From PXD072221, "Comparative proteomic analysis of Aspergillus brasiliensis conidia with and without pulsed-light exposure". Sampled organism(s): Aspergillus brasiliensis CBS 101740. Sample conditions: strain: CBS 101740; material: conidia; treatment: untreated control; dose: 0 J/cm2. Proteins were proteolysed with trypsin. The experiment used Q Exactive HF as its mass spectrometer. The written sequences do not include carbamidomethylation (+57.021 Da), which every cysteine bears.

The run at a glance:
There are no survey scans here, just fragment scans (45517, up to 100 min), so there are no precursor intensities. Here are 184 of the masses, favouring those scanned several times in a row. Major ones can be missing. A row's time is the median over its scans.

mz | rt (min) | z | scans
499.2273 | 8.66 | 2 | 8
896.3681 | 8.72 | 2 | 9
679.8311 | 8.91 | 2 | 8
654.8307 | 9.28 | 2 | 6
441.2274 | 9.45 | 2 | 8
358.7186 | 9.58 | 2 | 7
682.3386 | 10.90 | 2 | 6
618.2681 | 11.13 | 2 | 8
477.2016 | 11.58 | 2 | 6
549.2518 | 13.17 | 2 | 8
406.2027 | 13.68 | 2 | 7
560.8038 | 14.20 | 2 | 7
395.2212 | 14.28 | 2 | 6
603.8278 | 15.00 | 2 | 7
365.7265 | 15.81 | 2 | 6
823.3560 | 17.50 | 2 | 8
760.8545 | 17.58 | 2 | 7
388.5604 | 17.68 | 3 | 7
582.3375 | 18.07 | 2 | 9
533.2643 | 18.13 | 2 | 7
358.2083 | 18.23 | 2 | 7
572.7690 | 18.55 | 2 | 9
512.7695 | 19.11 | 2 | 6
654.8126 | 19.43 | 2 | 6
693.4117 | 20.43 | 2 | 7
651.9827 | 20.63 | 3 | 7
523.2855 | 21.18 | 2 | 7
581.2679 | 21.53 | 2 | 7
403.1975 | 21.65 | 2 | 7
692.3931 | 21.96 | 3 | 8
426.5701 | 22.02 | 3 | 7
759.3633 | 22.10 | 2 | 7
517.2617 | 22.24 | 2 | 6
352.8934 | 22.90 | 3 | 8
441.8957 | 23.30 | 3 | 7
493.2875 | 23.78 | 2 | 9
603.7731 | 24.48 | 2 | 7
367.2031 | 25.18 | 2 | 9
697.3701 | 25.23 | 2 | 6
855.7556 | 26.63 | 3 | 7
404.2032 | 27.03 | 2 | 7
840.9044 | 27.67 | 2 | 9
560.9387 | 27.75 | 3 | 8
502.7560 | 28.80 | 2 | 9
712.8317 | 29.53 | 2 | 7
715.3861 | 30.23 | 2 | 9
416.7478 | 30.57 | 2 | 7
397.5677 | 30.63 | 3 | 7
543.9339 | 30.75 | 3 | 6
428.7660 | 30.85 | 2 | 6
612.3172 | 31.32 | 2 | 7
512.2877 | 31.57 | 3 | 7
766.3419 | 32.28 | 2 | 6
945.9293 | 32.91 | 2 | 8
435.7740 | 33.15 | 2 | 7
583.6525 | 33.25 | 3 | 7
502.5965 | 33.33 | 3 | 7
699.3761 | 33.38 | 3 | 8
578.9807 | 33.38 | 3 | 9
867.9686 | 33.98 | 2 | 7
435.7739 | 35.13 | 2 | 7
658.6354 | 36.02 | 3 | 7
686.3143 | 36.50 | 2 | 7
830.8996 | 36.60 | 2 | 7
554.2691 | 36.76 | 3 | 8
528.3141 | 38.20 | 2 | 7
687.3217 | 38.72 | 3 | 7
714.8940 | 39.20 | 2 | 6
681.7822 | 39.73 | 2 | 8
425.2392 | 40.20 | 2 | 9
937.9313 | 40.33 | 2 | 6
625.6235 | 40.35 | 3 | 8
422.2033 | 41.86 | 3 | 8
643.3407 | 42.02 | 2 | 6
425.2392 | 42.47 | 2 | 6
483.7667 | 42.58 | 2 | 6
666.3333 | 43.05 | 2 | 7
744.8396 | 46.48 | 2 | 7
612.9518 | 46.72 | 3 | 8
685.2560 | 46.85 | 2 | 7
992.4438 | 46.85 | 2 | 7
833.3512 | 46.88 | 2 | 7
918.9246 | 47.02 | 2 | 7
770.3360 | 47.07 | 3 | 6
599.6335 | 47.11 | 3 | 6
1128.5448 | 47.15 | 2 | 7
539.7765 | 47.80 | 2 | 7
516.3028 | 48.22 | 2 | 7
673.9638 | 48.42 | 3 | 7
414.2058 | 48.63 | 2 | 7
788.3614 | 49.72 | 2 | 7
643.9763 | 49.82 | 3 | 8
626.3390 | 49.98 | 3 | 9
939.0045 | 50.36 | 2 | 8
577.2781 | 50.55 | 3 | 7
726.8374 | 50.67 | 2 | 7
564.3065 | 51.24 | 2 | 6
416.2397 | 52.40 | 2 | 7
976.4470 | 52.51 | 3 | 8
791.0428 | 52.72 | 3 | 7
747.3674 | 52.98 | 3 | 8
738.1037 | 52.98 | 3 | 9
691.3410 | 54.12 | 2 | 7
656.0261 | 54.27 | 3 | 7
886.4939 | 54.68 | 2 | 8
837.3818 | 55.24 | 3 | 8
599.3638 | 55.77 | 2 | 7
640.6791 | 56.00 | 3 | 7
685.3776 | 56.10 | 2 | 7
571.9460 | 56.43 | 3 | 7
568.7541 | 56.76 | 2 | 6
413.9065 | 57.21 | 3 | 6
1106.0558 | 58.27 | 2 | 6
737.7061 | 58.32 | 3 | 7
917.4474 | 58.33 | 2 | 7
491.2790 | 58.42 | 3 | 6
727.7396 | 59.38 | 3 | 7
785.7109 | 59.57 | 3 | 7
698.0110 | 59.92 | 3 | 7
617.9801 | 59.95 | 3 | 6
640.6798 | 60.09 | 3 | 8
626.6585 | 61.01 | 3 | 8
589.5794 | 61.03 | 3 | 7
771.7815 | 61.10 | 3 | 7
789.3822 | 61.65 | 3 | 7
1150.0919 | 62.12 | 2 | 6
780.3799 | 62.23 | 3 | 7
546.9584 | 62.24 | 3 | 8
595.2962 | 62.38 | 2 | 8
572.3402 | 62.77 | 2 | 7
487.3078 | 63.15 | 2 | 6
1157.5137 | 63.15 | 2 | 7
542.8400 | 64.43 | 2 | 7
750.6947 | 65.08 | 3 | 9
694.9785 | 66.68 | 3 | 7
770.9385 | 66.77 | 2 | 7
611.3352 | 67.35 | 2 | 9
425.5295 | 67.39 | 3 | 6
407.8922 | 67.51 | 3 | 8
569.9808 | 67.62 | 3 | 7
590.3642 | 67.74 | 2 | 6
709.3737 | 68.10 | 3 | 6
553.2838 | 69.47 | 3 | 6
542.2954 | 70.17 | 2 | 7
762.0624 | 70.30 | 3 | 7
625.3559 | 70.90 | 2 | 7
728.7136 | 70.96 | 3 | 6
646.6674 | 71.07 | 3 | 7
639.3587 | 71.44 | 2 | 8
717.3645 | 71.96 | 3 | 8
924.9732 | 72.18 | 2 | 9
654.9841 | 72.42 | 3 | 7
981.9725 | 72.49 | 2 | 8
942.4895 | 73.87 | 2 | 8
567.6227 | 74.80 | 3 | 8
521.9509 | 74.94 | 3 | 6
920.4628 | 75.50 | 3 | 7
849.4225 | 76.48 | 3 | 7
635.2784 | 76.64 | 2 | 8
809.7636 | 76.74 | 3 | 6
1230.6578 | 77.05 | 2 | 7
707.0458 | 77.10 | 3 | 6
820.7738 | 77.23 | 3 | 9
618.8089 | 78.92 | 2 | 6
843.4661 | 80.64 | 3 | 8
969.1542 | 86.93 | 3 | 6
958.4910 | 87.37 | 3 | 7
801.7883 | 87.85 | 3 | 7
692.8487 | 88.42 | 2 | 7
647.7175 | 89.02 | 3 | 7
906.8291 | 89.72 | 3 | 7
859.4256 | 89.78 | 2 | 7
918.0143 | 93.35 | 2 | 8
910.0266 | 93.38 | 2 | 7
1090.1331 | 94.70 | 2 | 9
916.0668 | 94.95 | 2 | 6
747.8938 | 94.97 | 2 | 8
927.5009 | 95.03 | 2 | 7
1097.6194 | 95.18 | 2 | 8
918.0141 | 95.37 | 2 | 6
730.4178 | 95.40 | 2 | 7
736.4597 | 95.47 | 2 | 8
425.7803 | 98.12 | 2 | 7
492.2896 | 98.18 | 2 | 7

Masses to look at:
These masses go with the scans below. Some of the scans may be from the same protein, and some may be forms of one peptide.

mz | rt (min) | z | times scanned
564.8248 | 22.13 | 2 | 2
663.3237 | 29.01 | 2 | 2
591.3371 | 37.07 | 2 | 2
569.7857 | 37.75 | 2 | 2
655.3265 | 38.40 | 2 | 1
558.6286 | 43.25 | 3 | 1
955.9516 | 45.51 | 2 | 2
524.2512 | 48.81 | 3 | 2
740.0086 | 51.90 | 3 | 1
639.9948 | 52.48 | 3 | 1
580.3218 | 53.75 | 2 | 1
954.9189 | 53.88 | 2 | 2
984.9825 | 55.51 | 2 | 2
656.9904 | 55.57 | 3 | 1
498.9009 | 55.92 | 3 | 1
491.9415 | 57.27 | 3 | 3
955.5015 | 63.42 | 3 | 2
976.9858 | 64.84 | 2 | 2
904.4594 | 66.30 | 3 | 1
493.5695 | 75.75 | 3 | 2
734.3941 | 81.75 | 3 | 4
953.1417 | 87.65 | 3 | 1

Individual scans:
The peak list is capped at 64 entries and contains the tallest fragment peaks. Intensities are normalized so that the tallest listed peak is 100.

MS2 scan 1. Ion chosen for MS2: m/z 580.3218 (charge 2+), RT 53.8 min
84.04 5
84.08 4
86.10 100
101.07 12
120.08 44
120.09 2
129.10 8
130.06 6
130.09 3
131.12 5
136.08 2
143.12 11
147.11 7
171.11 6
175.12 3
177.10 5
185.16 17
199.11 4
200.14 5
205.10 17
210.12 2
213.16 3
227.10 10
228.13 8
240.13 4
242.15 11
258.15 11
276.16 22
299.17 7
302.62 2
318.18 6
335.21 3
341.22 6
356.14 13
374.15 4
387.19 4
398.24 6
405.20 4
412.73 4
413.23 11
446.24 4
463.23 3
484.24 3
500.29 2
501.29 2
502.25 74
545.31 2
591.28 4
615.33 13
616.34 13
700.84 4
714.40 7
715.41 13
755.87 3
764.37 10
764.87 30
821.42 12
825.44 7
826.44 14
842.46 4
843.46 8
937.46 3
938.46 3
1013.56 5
Interpreted peaks: 147.11 is y1, 276.16 is y2, 405.20 is y3, 502.25 is y4, 615.33 is y5, 714.40 is y6, 842.46 is y7, 205.10 is b2, 318.18 is b3, 446.24 is b4, 545.31 is b5, 129.10 is y1-H2O, 130.09 is y1-NH3, 258.15 is y2-H2O, 387.19 is y3-H2O, 484.24 is y4-H2O, 412.73 is y7-H2O++, 177.10 is a2, 143.12 is GI-CO internal, 171.11 is GI internal, 185.16 is VI-CO internal, 199.11 is PE-CO internal, 200.14 is QV-CO internal, 213.16 is VI internal, 227.10 is PE internal, 228.13 is QV internal, 242.15 is IQ internal, 299.17 is GIQ internal, 341.22 is IQV internal, 356.14 is PEE internal, 398.24 is GIQV internal, 84.04 is imm(E-H2O), 84.08 is imm(K-NH3), 86.10 is imm(L/I), 101.07 is imm(Q), 120.08 is imm(F)
Peptide: FGIQVIPEEK - secure, 99%
Protein: Catalase (ASPBRDRAFT_35995, A0A1L9UYS1)

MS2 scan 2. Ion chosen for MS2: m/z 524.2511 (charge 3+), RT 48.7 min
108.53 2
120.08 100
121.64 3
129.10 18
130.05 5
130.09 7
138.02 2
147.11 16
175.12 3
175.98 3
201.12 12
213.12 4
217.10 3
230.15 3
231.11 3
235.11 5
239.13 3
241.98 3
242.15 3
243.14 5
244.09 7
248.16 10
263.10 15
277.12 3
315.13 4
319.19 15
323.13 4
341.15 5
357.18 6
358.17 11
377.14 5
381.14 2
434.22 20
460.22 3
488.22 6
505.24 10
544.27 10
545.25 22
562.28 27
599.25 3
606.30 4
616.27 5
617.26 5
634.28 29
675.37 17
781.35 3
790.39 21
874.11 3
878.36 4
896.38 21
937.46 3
Interpreted peaks: 147.11 is y1, 248.16 is y2, 319.19 is y3, 434.22 is y4, 562.28 is y5, 675.37 is y6, 790.39 is y7, 937.46 is y8, 243.14 is b2, 358.17 is b3, 505.24 is b4, 634.28 is b5, 781.35 is b6, 896.38 is b7, 129.10 is y1-H2O, 130.09 is y1-NH3, 230.15 is y2-H2O, 544.27 is y5-H2O, 545.25 is y5-NH3, 341.15 is b3-NH3, 488.22 is b4-NH3, 616.27 is b5-H2O, 617.26 is b5-NH3, 878.36 is b7-H2O, 235.11 is DF-CO internal, 242.15 is IQ internal, 244.09 is QD internal, 263.10 is DF internal, 277.12 is FE internal, 315.13 is QDA internal, 357.18 is DIQ internal, 377.14 is NDF internal, 120.08 is imm(F)
Peptide: KNDFEFDIQDATK - secure, 99%
Protein: Catalase (ASPBRDRAFT_35995, A0A1L9UYS1)

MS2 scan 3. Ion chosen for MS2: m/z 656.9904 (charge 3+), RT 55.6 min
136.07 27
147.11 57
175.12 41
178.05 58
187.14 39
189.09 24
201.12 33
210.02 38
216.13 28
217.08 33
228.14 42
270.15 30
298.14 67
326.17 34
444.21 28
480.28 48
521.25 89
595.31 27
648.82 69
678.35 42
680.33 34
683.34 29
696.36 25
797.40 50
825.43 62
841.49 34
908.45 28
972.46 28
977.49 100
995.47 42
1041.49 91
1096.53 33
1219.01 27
Interpreted peaks: 147.11 is y1, 480.28 is y4, 595.31 is y5, 696.36 is y6, 797.40 is y7, 1041.49 is y9, 521.25 is y9++, 217.08 is b2, 444.21 is b4, 678.35 is y6-H2O, 977.49 is y9-CH4SO, 298.14 is b3-H2O, 683.34 is b7-H2O, 189.09 is a2, 201.12 is TV internal, 228.14 is VQ internal, 136.07 is imm(Y)
Peptide: DTVQLSGVQPM(ox)TTDYGIK - probable, 90%
Protein: Catalase (ASPBRDRAFT_35995, A0A1L9UYS1)

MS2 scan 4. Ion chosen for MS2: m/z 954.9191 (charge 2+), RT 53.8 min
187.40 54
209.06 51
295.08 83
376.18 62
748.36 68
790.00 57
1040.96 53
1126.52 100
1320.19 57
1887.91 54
Interpreted peaks: 376.18 is y3, 748.36 is y6, 1126.52 is y9, 295.08 is b2
Peptide: M(ox)M(ox)QGFGVNTYCLVNDK - probable, 90%
Protein: Catalase (ASPBRDRAFT_35995, A0A1L9UYS1)

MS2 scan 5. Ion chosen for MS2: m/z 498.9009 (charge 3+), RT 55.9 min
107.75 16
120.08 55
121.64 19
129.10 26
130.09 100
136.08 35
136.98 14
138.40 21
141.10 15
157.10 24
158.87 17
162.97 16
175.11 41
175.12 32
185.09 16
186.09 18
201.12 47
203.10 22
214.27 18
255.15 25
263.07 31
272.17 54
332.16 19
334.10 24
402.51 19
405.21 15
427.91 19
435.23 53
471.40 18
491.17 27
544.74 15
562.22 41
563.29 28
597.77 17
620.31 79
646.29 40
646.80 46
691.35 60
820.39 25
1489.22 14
Interpreted peaks: 175.12 is y1, 272.17 is y2, 435.23 is y3, 563.29 is y4, 620.31 is y5, 691.35 is y6, 820.39 is y7, 491.17 is b4, 562.22 is b5, 255.15 is y2-NH3, 201.12 is a2, 186.09 is GQ internal, 263.07 is M(ox)D internal, 334.10 is M(ox)DA internal, 136.08 is imm(Y)
Peptide: DLM(ox)DAIEAGQYPR - secure, 98%
Protein: Catalase (ASPBRDRAFT_35995, A0A1L9UYS1)

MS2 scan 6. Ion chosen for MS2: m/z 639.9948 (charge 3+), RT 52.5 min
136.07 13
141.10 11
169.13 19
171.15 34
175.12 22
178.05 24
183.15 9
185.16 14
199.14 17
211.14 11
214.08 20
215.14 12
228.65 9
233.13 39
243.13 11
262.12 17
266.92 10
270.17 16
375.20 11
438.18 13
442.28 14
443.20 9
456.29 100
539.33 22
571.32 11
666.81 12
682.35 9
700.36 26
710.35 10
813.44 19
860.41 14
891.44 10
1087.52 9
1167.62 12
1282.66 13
Interpreted peaks: 175.12 is y1, 456.29 is y4, 228.65 is y4++, 571.32 is y5, 700.36 is y6, 813.44 is y7, 1167.62 is y11, 1282.66 is y12, 710.35 is y13++, 860.41 is y16++, 199.14 is b2, 682.35 is y6-H2O, 1087.52 is b11-H2O, 171.15 is a2, 183.15 is PI-CO internal, 211.14 is PI internal, 215.14 is LE-CO internal, 243.13 is LE internal
Peptide: VVDGQHN(deam)GPSLLEDPIAR - probable, 95%
Protein: Catalase (ASPBRDRAFT_35995, A0A1L9UYS1)

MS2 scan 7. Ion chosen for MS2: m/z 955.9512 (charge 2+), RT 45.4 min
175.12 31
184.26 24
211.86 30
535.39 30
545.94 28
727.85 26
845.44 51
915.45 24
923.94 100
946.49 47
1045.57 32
Interpreted peaks: 175.12 is y1, 845.44 is y7, 946.49 is y8, 1045.57 is y9
Peptide: (ac)-ASEQFNM(ox)VTKQDDLAR - probable, 90%
Protein: Catalase (ASPBRDRAFT_35995, A0A1L9UYS1)

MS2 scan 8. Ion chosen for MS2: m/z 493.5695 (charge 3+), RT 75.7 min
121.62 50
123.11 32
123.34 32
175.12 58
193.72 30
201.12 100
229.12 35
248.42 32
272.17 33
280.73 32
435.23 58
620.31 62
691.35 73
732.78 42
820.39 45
Relative to scan 5, the neutral mass is about 15.99 Da lighter. The peaks in common include that scan's y1, y3, y5, y6 and y7.
Interpreted peaks: 175.12 is y1, 435.23 is y3, 620.31 is y5, 691.35 is y6, 820.39 is y7, 229.12 is b2, 201.12 is a2
Peptide: DLMDAIEAGQYPR - secure, 99%
Protein: Catalase (ASPBRDRAFT_35995, A0A1L9UYS1)

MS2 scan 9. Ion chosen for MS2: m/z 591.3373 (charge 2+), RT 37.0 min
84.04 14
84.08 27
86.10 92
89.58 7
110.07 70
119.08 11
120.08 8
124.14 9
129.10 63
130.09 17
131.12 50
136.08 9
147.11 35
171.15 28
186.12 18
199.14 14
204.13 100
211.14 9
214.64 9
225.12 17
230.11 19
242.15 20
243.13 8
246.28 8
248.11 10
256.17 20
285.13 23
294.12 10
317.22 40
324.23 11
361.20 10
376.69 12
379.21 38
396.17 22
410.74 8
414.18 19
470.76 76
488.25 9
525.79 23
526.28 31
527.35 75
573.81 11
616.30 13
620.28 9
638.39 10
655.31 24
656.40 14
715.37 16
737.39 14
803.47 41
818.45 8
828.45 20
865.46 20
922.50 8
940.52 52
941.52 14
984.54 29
Interpreted peaks: 147.11 is y1, 204.13 is y2, 317.22 is y3, 803.47 is y7, 865.46 is b7, 129.10 is y1-H2O, 130.09 is y1-NH3, 186.12 is y2-H2O, 84.08 is imm(K-NH3), 86.10 is imm(L/I), 136.08 is imm(Y)
Peptide: KSYAKTWIGK - favoured, 70%; else anything else - outside chance, 30%
Protein: Glycerophosphocholine acyltransferase 1 (ASPBRDRAFT_37989, A0A1L9UVH9), if the peptide is right

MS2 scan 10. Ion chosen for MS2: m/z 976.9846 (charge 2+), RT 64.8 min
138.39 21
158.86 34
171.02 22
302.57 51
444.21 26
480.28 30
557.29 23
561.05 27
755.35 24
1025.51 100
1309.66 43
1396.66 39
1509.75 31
Interpreted peaks: 480.28 is y4, 1309.66 is y12, 1396.66 is y13, 1509.75 is y14, 444.21 is b4, 557.29 is b5, 1025.51 is b10
Peptide: DTVQLSGVQPMTTDYGIK - probable, 90%
Protein: Catalase (ASPBRDRAFT_35995, A0A1L9UYS1)

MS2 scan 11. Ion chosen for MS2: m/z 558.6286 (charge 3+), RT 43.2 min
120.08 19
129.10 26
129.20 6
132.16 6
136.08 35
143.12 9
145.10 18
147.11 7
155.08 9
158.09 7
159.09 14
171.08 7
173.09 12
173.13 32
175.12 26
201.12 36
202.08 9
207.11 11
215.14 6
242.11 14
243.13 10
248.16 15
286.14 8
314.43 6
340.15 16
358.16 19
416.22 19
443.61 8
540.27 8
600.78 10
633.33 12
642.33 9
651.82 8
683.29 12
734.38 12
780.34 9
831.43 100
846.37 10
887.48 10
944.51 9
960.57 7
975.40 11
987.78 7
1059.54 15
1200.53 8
Interpreted peaks: 175.12 is y1, 633.33 is y5, 734.38 is y6, 831.43 is y7, 416.22 is y7++, 944.51 is y8, 1059.54 is y9, 173.09 is b2, 158.09 is y1-NH3, 642.33 is y11-H2O++, 155.08 is b2-H2O, 242.11 is b3-H2O, 145.10 is a2, 340.15 is ELD-H2O internal, 358.16 is ELD internal
Peptide: ATSIELDLPTTDNKR - secure, 99%
Protein: CS domain-containing protein (ASPBRDRAFT_41532, A0A1L9UQ49)

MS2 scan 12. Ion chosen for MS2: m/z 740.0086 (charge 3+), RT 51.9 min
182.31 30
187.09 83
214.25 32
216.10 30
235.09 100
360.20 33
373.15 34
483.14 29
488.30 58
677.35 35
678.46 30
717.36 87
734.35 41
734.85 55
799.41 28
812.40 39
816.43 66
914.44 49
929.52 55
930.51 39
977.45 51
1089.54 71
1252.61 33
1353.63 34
Interpreted peaks: 360.20 is y3, 488.30 is y4, 717.36 is y6, 816.43 is y7, 929.52 is y8, 1089.54 is y9, 1252.61 is y10, 1353.63 is y11, 677.35 is y11++, 734.35 is y12++, 812.40 is y14++, 914.44 is y16++, 799.41 is y7-NH3, 235.09 is a2, 216.10 is NT internal, 734.85 is y12++ M+1
Peptide: MMQGFGVNTYCLVNDKGQR - secure, 99%
Protein: Catalase (ASPBRDRAFT_35995, A0A1L9UYS1)

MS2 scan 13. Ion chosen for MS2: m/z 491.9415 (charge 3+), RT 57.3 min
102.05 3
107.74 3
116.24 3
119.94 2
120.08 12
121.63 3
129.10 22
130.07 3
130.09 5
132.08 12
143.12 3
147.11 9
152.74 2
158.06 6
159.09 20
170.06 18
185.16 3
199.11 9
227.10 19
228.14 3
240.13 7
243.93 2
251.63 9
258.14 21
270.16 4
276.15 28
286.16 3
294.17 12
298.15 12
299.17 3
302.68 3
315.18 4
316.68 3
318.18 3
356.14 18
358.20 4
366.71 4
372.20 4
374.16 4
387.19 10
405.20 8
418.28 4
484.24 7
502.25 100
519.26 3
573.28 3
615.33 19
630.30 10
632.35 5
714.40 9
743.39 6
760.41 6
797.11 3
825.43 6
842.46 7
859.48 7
Relative to scan 1, the neutral mass is about 314.17 Da heavier. Recurring here: that scan's y1, y2, y3, y4, y5, y6 and y7. Moved by the same mass: scan 1's b3 to 632.35 (b5 here), b4 to 760.41 (b6 here), b5 to 859.48 (b7 here).
Interpreted peaks: 147.11 is y1, 276.15 is y2, 405.20 is y3, 502.25 is y4, 251.63 is y4++, 615.33 is y5, 714.40 is y6, 842.46 is y7, 315.18 is b2, 632.35 is b5, 316.68 is b5++, 760.41 is b6, 859.48 is b7, 129.10 is y1-H2O, 130.09 is y1-NH3, 258.14 is y2-H2O, 387.19 is y3-H2O, 484.24 is y4-H2O, 299.17 is y5-H2O++, 825.43 is y7-NH3, 298.15 is b2-NH3, 743.39 is b6-NH3, 372.20 is b6-NH3++, 199.11 is PE-CO internal, 227.10 is PE internal, 228.14 is QV internal, 318.18 is FGI internal, 356.14 is PEE internal, 102.05 is imm(E), 120.08 is imm(F), 159.09 is imm(W)
Peptide: WKFGIQVIPEEK - secure, 99%
Protein: Catalase (ASPBRDRAFT_35995, A0A1L9UYS1)

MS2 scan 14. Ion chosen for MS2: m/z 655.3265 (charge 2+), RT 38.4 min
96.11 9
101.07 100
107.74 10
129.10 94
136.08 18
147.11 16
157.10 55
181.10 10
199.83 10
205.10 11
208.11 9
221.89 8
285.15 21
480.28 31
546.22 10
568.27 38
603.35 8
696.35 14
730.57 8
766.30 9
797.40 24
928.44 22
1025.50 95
Compared with scan 3, this peptide measures about 659.31 Da lighter. The peaks in common include that scan's y1, y4, y6 and y7.
Interpreted peaks: 147.11 is y1, 480.28 is y4, 696.35 is y6, 797.40 is y7, 928.44 is y8, 1025.50 is y9, 157.10 is b2, 285.15 is b3, 568.27 is y10-H2O++, 129.10 is a2, 546.22 is PMTTD internal, 101.07 is imm(Q), 136.08 is imm(Y)
Peptide: GVQPMTTDYGIK - secure, 99%
Protein: Catalase (ASPBRDRAFT_35995, A0A1L9UYS1)

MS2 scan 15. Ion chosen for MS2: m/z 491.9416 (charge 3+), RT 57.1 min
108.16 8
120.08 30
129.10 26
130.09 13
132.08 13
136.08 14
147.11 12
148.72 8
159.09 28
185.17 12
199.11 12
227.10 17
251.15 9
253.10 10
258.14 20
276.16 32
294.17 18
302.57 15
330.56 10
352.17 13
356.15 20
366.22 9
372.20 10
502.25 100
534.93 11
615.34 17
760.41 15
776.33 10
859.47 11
Same precursor as scan 13 and at about the same time. Shared peaks include that scan's b6, b7, y1, y2, y4 and y5.
Interpreted peaks: 147.11 is y1, 276.16 is y2, 502.25 is y4, 615.34 is y5, 760.41 is b6, 859.47 is b7, 129.10 is y1-H2O, 130.09 is y1-NH3, 258.14 is y2-H2O, 372.20 is b6-NH3++, 199.11 is PE-CO internal, 227.10 is PE internal, 356.15 is PEE internal, 120.08 is imm(F), 159.09 is imm(W)
Peptide: WKFGIQVIPEEK - probable, 90%
Protein: Catalase (ASPBRDRAFT_35995, A0A1L9UYS1)

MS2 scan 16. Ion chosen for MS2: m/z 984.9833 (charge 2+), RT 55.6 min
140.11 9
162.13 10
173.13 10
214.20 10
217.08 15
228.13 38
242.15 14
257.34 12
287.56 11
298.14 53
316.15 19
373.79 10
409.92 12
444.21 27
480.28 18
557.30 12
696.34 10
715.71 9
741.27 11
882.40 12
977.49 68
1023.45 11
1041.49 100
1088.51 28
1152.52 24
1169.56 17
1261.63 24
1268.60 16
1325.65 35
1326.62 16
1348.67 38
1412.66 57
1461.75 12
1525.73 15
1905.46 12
The same neutral mass as scan 3, in a different charge state and at about the same time. The peaks in common include that scan's b2, b4, y4 and y9.
Interpreted peaks: 480.28 is y4, 1041.49 is y9, 1169.56 is y10, 1268.60 is y11, 1325.65 is y12, 1412.66 is y13, 1525.73 is y14, 217.08 is b2, 316.15 is b3, 444.21 is b4, 557.30 is b5, 977.49 is y9-CH4SO, 1152.52 is y10-NH3, 1261.63 is y12-CH4SO, 1348.67 is y13-CH4SO, 1461.75 is y14-CH4SO, 298.14 is b3-H2O, 228.13 is VQ internal, 242.15 is QL internal
Peptide: DTVQLSGVQPM(ox)TTDYGIK - secure, 99%
Protein: Catalase (ASPBRDRAFT_35995, A0A1L9UYS1)

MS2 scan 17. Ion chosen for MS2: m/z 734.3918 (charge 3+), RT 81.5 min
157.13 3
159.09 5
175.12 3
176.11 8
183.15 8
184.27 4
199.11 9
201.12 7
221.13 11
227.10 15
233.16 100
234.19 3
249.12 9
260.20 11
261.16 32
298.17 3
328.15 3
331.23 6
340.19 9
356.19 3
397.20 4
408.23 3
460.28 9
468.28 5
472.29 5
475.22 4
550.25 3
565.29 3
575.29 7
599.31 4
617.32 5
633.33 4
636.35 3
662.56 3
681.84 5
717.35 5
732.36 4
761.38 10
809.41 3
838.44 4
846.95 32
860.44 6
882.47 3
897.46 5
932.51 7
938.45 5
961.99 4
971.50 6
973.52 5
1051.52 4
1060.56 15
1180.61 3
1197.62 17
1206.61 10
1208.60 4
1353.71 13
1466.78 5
Interpreted peaks: 260.20 is y2, 331.23 is y3, 460.28 is y4, 575.29 is y5, 761.38 is y6, 860.44 is y7, 973.52 is y8, 1060.56 is y9, 1197.62 is y10, 599.31 is y10++, 1353.71 is y12, 1466.78 is y13, 846.95 is y15++, 897.46 is y16++, 261.16 is b2, 408.23 is b3, 971.50 is b17++, 1180.61 is y10-NH3, 838.44 is y15-NH3++, 961.99 is y17-H2O++, 717.35 is b6-H2O, 233.16 is a2, 199.11 is TP internal, 201.12 is SL internal, 221.13 is FT-CO internal, 227.10 is PE internal, 249.12 is FT internal, 328.15 is TPE internal, 340.19 is PEL internal, 397.20 is PELG internal, 475.22 is FTPE internal, 633.33 is PELGVH internal, 159.09 is imm(W)
Peptide: FIFTPELGVHSLVWDEALK - secure, 99%
Protein: Catalase (ASPBRDRAFT_35995, A0A1L9UYS1)

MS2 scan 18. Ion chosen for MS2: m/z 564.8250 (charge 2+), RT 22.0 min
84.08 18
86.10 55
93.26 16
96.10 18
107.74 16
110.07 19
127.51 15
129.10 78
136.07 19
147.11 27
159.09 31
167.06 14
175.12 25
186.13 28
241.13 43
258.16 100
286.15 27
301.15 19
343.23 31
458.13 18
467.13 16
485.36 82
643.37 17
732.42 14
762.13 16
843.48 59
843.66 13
Interpreted peaks: nothing assigned
Peptide: unidentified

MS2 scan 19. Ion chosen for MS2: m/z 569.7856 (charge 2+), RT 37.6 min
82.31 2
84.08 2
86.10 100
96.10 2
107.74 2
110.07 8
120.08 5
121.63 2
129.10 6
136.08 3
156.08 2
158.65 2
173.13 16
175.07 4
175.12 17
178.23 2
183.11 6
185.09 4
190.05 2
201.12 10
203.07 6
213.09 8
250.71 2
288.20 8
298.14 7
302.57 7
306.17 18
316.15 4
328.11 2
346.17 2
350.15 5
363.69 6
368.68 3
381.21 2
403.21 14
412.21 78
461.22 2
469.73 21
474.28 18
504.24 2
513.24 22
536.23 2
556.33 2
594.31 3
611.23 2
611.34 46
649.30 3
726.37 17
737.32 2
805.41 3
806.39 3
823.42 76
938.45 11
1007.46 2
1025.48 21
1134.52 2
Interpreted peaks: 175.12 is y1, 288.20 is y2, 474.28 is y3, 611.34 is y4, 306.17 is y4++, 726.37 is y5, 363.69 is y5++, 823.42 is y6, 412.21 is y6++, 938.45 is y7, 469.73 is y7++, 1025.48 is y8, 513.24 is y8++, 201.12 is b2, 316.15 is b3, 594.31 is y4-NH3, 805.41 is y6-H2O, 806.39 is y6-NH3, 403.21 is y6-H2O++, 1007.46 is y8-H2O, 504.24 is y8-H2O++, 183.11 is b2-H2O, 298.14 is b3-H2O, 173.13 is a2, 175.07 is SD-CO internal, 185.09 is DP-CO internal, 203.07 is SD internal, 213.09 is DP internal, 328.11 is DPD internal, 350.15 is PDH internal, 649.30 is PDHWL internal, 86.10 is imm(L/I), 110.07 is imm(H)
Peptide: ISDPDHWLR - secure, 99%
Protein: Catalase (ASPBRDRAFT_35995, A0A1L9UYS1)

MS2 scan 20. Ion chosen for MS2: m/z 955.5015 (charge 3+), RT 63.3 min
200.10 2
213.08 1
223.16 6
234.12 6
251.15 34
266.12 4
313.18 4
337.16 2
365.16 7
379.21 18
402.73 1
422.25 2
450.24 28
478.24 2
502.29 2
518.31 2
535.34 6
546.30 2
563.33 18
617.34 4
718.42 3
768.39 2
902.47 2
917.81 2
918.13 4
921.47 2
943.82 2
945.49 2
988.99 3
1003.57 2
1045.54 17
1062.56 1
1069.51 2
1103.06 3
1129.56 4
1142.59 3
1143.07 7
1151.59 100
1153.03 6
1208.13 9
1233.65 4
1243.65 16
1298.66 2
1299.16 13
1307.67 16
Interpreted peaks: 718.42 is y6, 1003.57 is y8, 502.29 is y8++, 1233.65 is y10, 617.34 is y10++, 945.49 is y17++, 988.99 is y18++, 1045.54 is y19++, 1103.06 is y20++, 1151.59 is y21++, 1208.13 is y22++, 1243.65 is y23++, 1307.67 is y24++, 251.15 is b2, 379.21 is b3, 450.24 is b4, 563.33 is b5, 1062.56 is b10, 1142.59 is y21-H2O++, 1143.07 is y21-NH3++, 1298.66 is y24-H2O++, 1299.16 is y24-NH3++, 546.30 is b5-NH3, 223.16 is a2, 422.25 is a4, 535.34 is a5, 200.10 is QA internal, 213.08 is PD internal, 266.12 is HQ internal, 313.18 is QAI internal, 337.16 is HQA internal
Peptide: LHQAIPDLSSAGVLNDTERETPVFVR - probable, 90%
Protein: Catalase (ASPBRDRAFT_35995, A0A1L9UYS1)

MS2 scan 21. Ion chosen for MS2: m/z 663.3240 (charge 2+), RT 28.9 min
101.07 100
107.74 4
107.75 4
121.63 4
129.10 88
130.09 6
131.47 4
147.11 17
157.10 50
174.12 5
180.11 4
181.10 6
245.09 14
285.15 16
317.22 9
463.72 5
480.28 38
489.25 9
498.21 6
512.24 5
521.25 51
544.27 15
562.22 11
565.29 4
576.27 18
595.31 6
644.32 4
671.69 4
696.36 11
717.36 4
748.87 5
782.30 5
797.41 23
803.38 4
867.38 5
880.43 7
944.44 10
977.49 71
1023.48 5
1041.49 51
Relative to scan 14, this peptide measures about 15.99 Da heavier. The peaks in common include that scan's b2, b3, y1, y4, y6 and y7. Shifted by that mass: that scan's y8 to 944.44, y9 to 1041.49.
Interpreted peaks: 147.11 is y1, 317.22 is y3, 480.28 is y4, 595.31 is y5, 696.36 is y6, 797.41 is y7, 944.44 is y8, 1041.49 is y9, 521.25 is y9++, 157.10 is b2, 285.15 is b3, 130.09 is y1-NH3, 463.72 is y8-H2O++, 977.49 is y9-CH4SO, 1023.48 is y9-H2O, 489.25 is y9-CH4SO++, 512.24 is y9-H2O++, 576.27 is y10-H2O++, 129.10 is a2, 245.09 is PM(ox) internal, 562.22 is PM(ox)TTD internal, 101.07 is imm(Q)
Peptide: GVQPM(ox)TTDYGIK - secure, 99%
Protein: Catalase (ASPBRDRAFT_35995, A0A1L9UYS1)

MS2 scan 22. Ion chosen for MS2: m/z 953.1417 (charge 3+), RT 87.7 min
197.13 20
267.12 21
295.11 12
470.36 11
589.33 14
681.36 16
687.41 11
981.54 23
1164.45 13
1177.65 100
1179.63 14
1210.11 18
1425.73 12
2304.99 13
Interpreted peaks: 687.41 is y6, 981.54 is y8, 1177.65 is y10, 589.33 is y10++, 295.11 is b2, 1164.45 is b10-NH3, 267.12 is a2, 197.13 is PV internal
Peptide: MYTAEGNWDIVGNNIPVFFIQDAIK with an M+2 precursor - uncertain, 50%; else anything else - uncertain, 50%
Protein: Catalase (ASPBRDRAFT_35995, A0A1L9UYS1), if the peptide is right

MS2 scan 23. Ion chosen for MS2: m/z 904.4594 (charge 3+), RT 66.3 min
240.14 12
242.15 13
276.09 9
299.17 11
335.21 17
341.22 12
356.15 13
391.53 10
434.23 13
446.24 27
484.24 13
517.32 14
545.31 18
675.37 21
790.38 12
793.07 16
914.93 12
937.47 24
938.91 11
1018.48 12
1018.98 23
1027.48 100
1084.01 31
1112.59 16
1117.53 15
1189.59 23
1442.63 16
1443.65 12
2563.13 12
Against scan 2, the neutral mass is about 1140.62 Da heavier. Shared peaks include that scan's y4, y6, y7 and y8.
Interpreted peaks: 434.23 is y4, 675.37 is y6, 790.38 is y7, 937.47 is y8, 1442.63 is y12, 1027.48 is y17++, 1084.01 is y18++, 446.24 is b4, 545.31 is b5, 1018.98 is b17++, 1018.48 is y17-H2O++, 517.32 is a5, 242.15 is IQ internal, 341.22 is IQV internal, 356.15 is PEE internal, 484.24 is PEEK internal
Peptide: FGIQVIPEEKKNDFEFDIQDATK - probable, 90%
Protein: Catalase (ASPBRDRAFT_35995, A0A1L9UYS1)

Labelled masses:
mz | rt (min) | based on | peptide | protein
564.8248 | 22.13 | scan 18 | unknown | -
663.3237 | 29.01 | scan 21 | GVQPM(ox)TTDYGIK | Catalase (A0A1L9UYS1)
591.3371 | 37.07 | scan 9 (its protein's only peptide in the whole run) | KSYAKTWIGK (uncertain) | Glycerophosphocholine acyltransferase 1 (A0A1L9UVH9), if the peptide is right (rests on one peptide)
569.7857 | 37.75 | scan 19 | ISDPDHWLR | Catalase (A0A1L9UYS1)
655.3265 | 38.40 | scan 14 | GVQPMTTDYGIK | Catalase (A0A1L9UYS1)
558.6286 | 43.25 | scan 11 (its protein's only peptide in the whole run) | ATSIELDLPTTDNKR | CS domain-containing protein (A0A1L9UQ49) (rests on one peptide)
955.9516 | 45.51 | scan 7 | (ac)-ASEQFNM(ox)VTKQDDLAR | Catalase (A0A1L9UYS1)
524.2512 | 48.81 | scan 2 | KNDFEFDIQDATK | Catalase (A0A1L9UYS1)
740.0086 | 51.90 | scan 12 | MMQGFGVNTYCLVNDKGQR | Catalase (A0A1L9UYS1)
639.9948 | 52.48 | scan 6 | VVDGQHN(deam)GPSLLEDPIAR | Catalase (A0A1L9UYS1)
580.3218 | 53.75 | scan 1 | FGIQVIPEEK | Catalase (A0A1L9UYS1)
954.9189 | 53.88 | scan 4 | M(ox)M(ox)QGFGVNTYCLVNDK | Catalase (A0A1L9UYS1)
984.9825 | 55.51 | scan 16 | DTVQLSGVQPM(ox)TTDYGIK | Catalase (A0A1L9UYS1)
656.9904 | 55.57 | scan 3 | DTVQLSGVQPM(ox)TTDYGIK | Catalase (A0A1L9UYS1)
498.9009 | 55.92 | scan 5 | DLM(ox)DAIEAGQYPR | Catalase (A0A1L9UYS1)
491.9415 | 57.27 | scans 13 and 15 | WKFGIQVIPEEK | Catalase (A0A1L9UYS1)
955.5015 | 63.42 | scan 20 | LHQAIPDLSSAGVLNDTERETPVFVR | Catalase (A0A1L9UYS1)
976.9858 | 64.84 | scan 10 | DTVQLSGVQPMTTDYGIK | Catalase (A0A1L9UYS1)
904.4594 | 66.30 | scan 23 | FGIQVIPEEKKNDFEFDIQDATK | Catalase (A0A1L9UYS1)
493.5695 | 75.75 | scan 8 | DLMDAIEAGQYPR | Catalase (A0A1L9UYS1)
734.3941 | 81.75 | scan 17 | FIFTPELGVHSLVWDEALK | Catalase (A0A1L9UYS1)
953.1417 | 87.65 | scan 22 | MYTAEGNWDIVGNNIPVFFIQDAIK with an M+2 precursor (uncertain) | Catalase (A0A1L9UYS1), if the peptide is right

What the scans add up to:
- Scans 1, 2, 3, 4, 5, 6, 7, 8, 10, 12, 13, 14, 15, 16, 17, 19, 20, 21 and 23: 14 peptides of Catalase (ASPBRDRAFT_35995, A0A1L9UYS1). These scans cover residues 2-62, 91-116, 219-237, 242-260 and 272-309 of its 723 residues. Scan 22 may belong here too.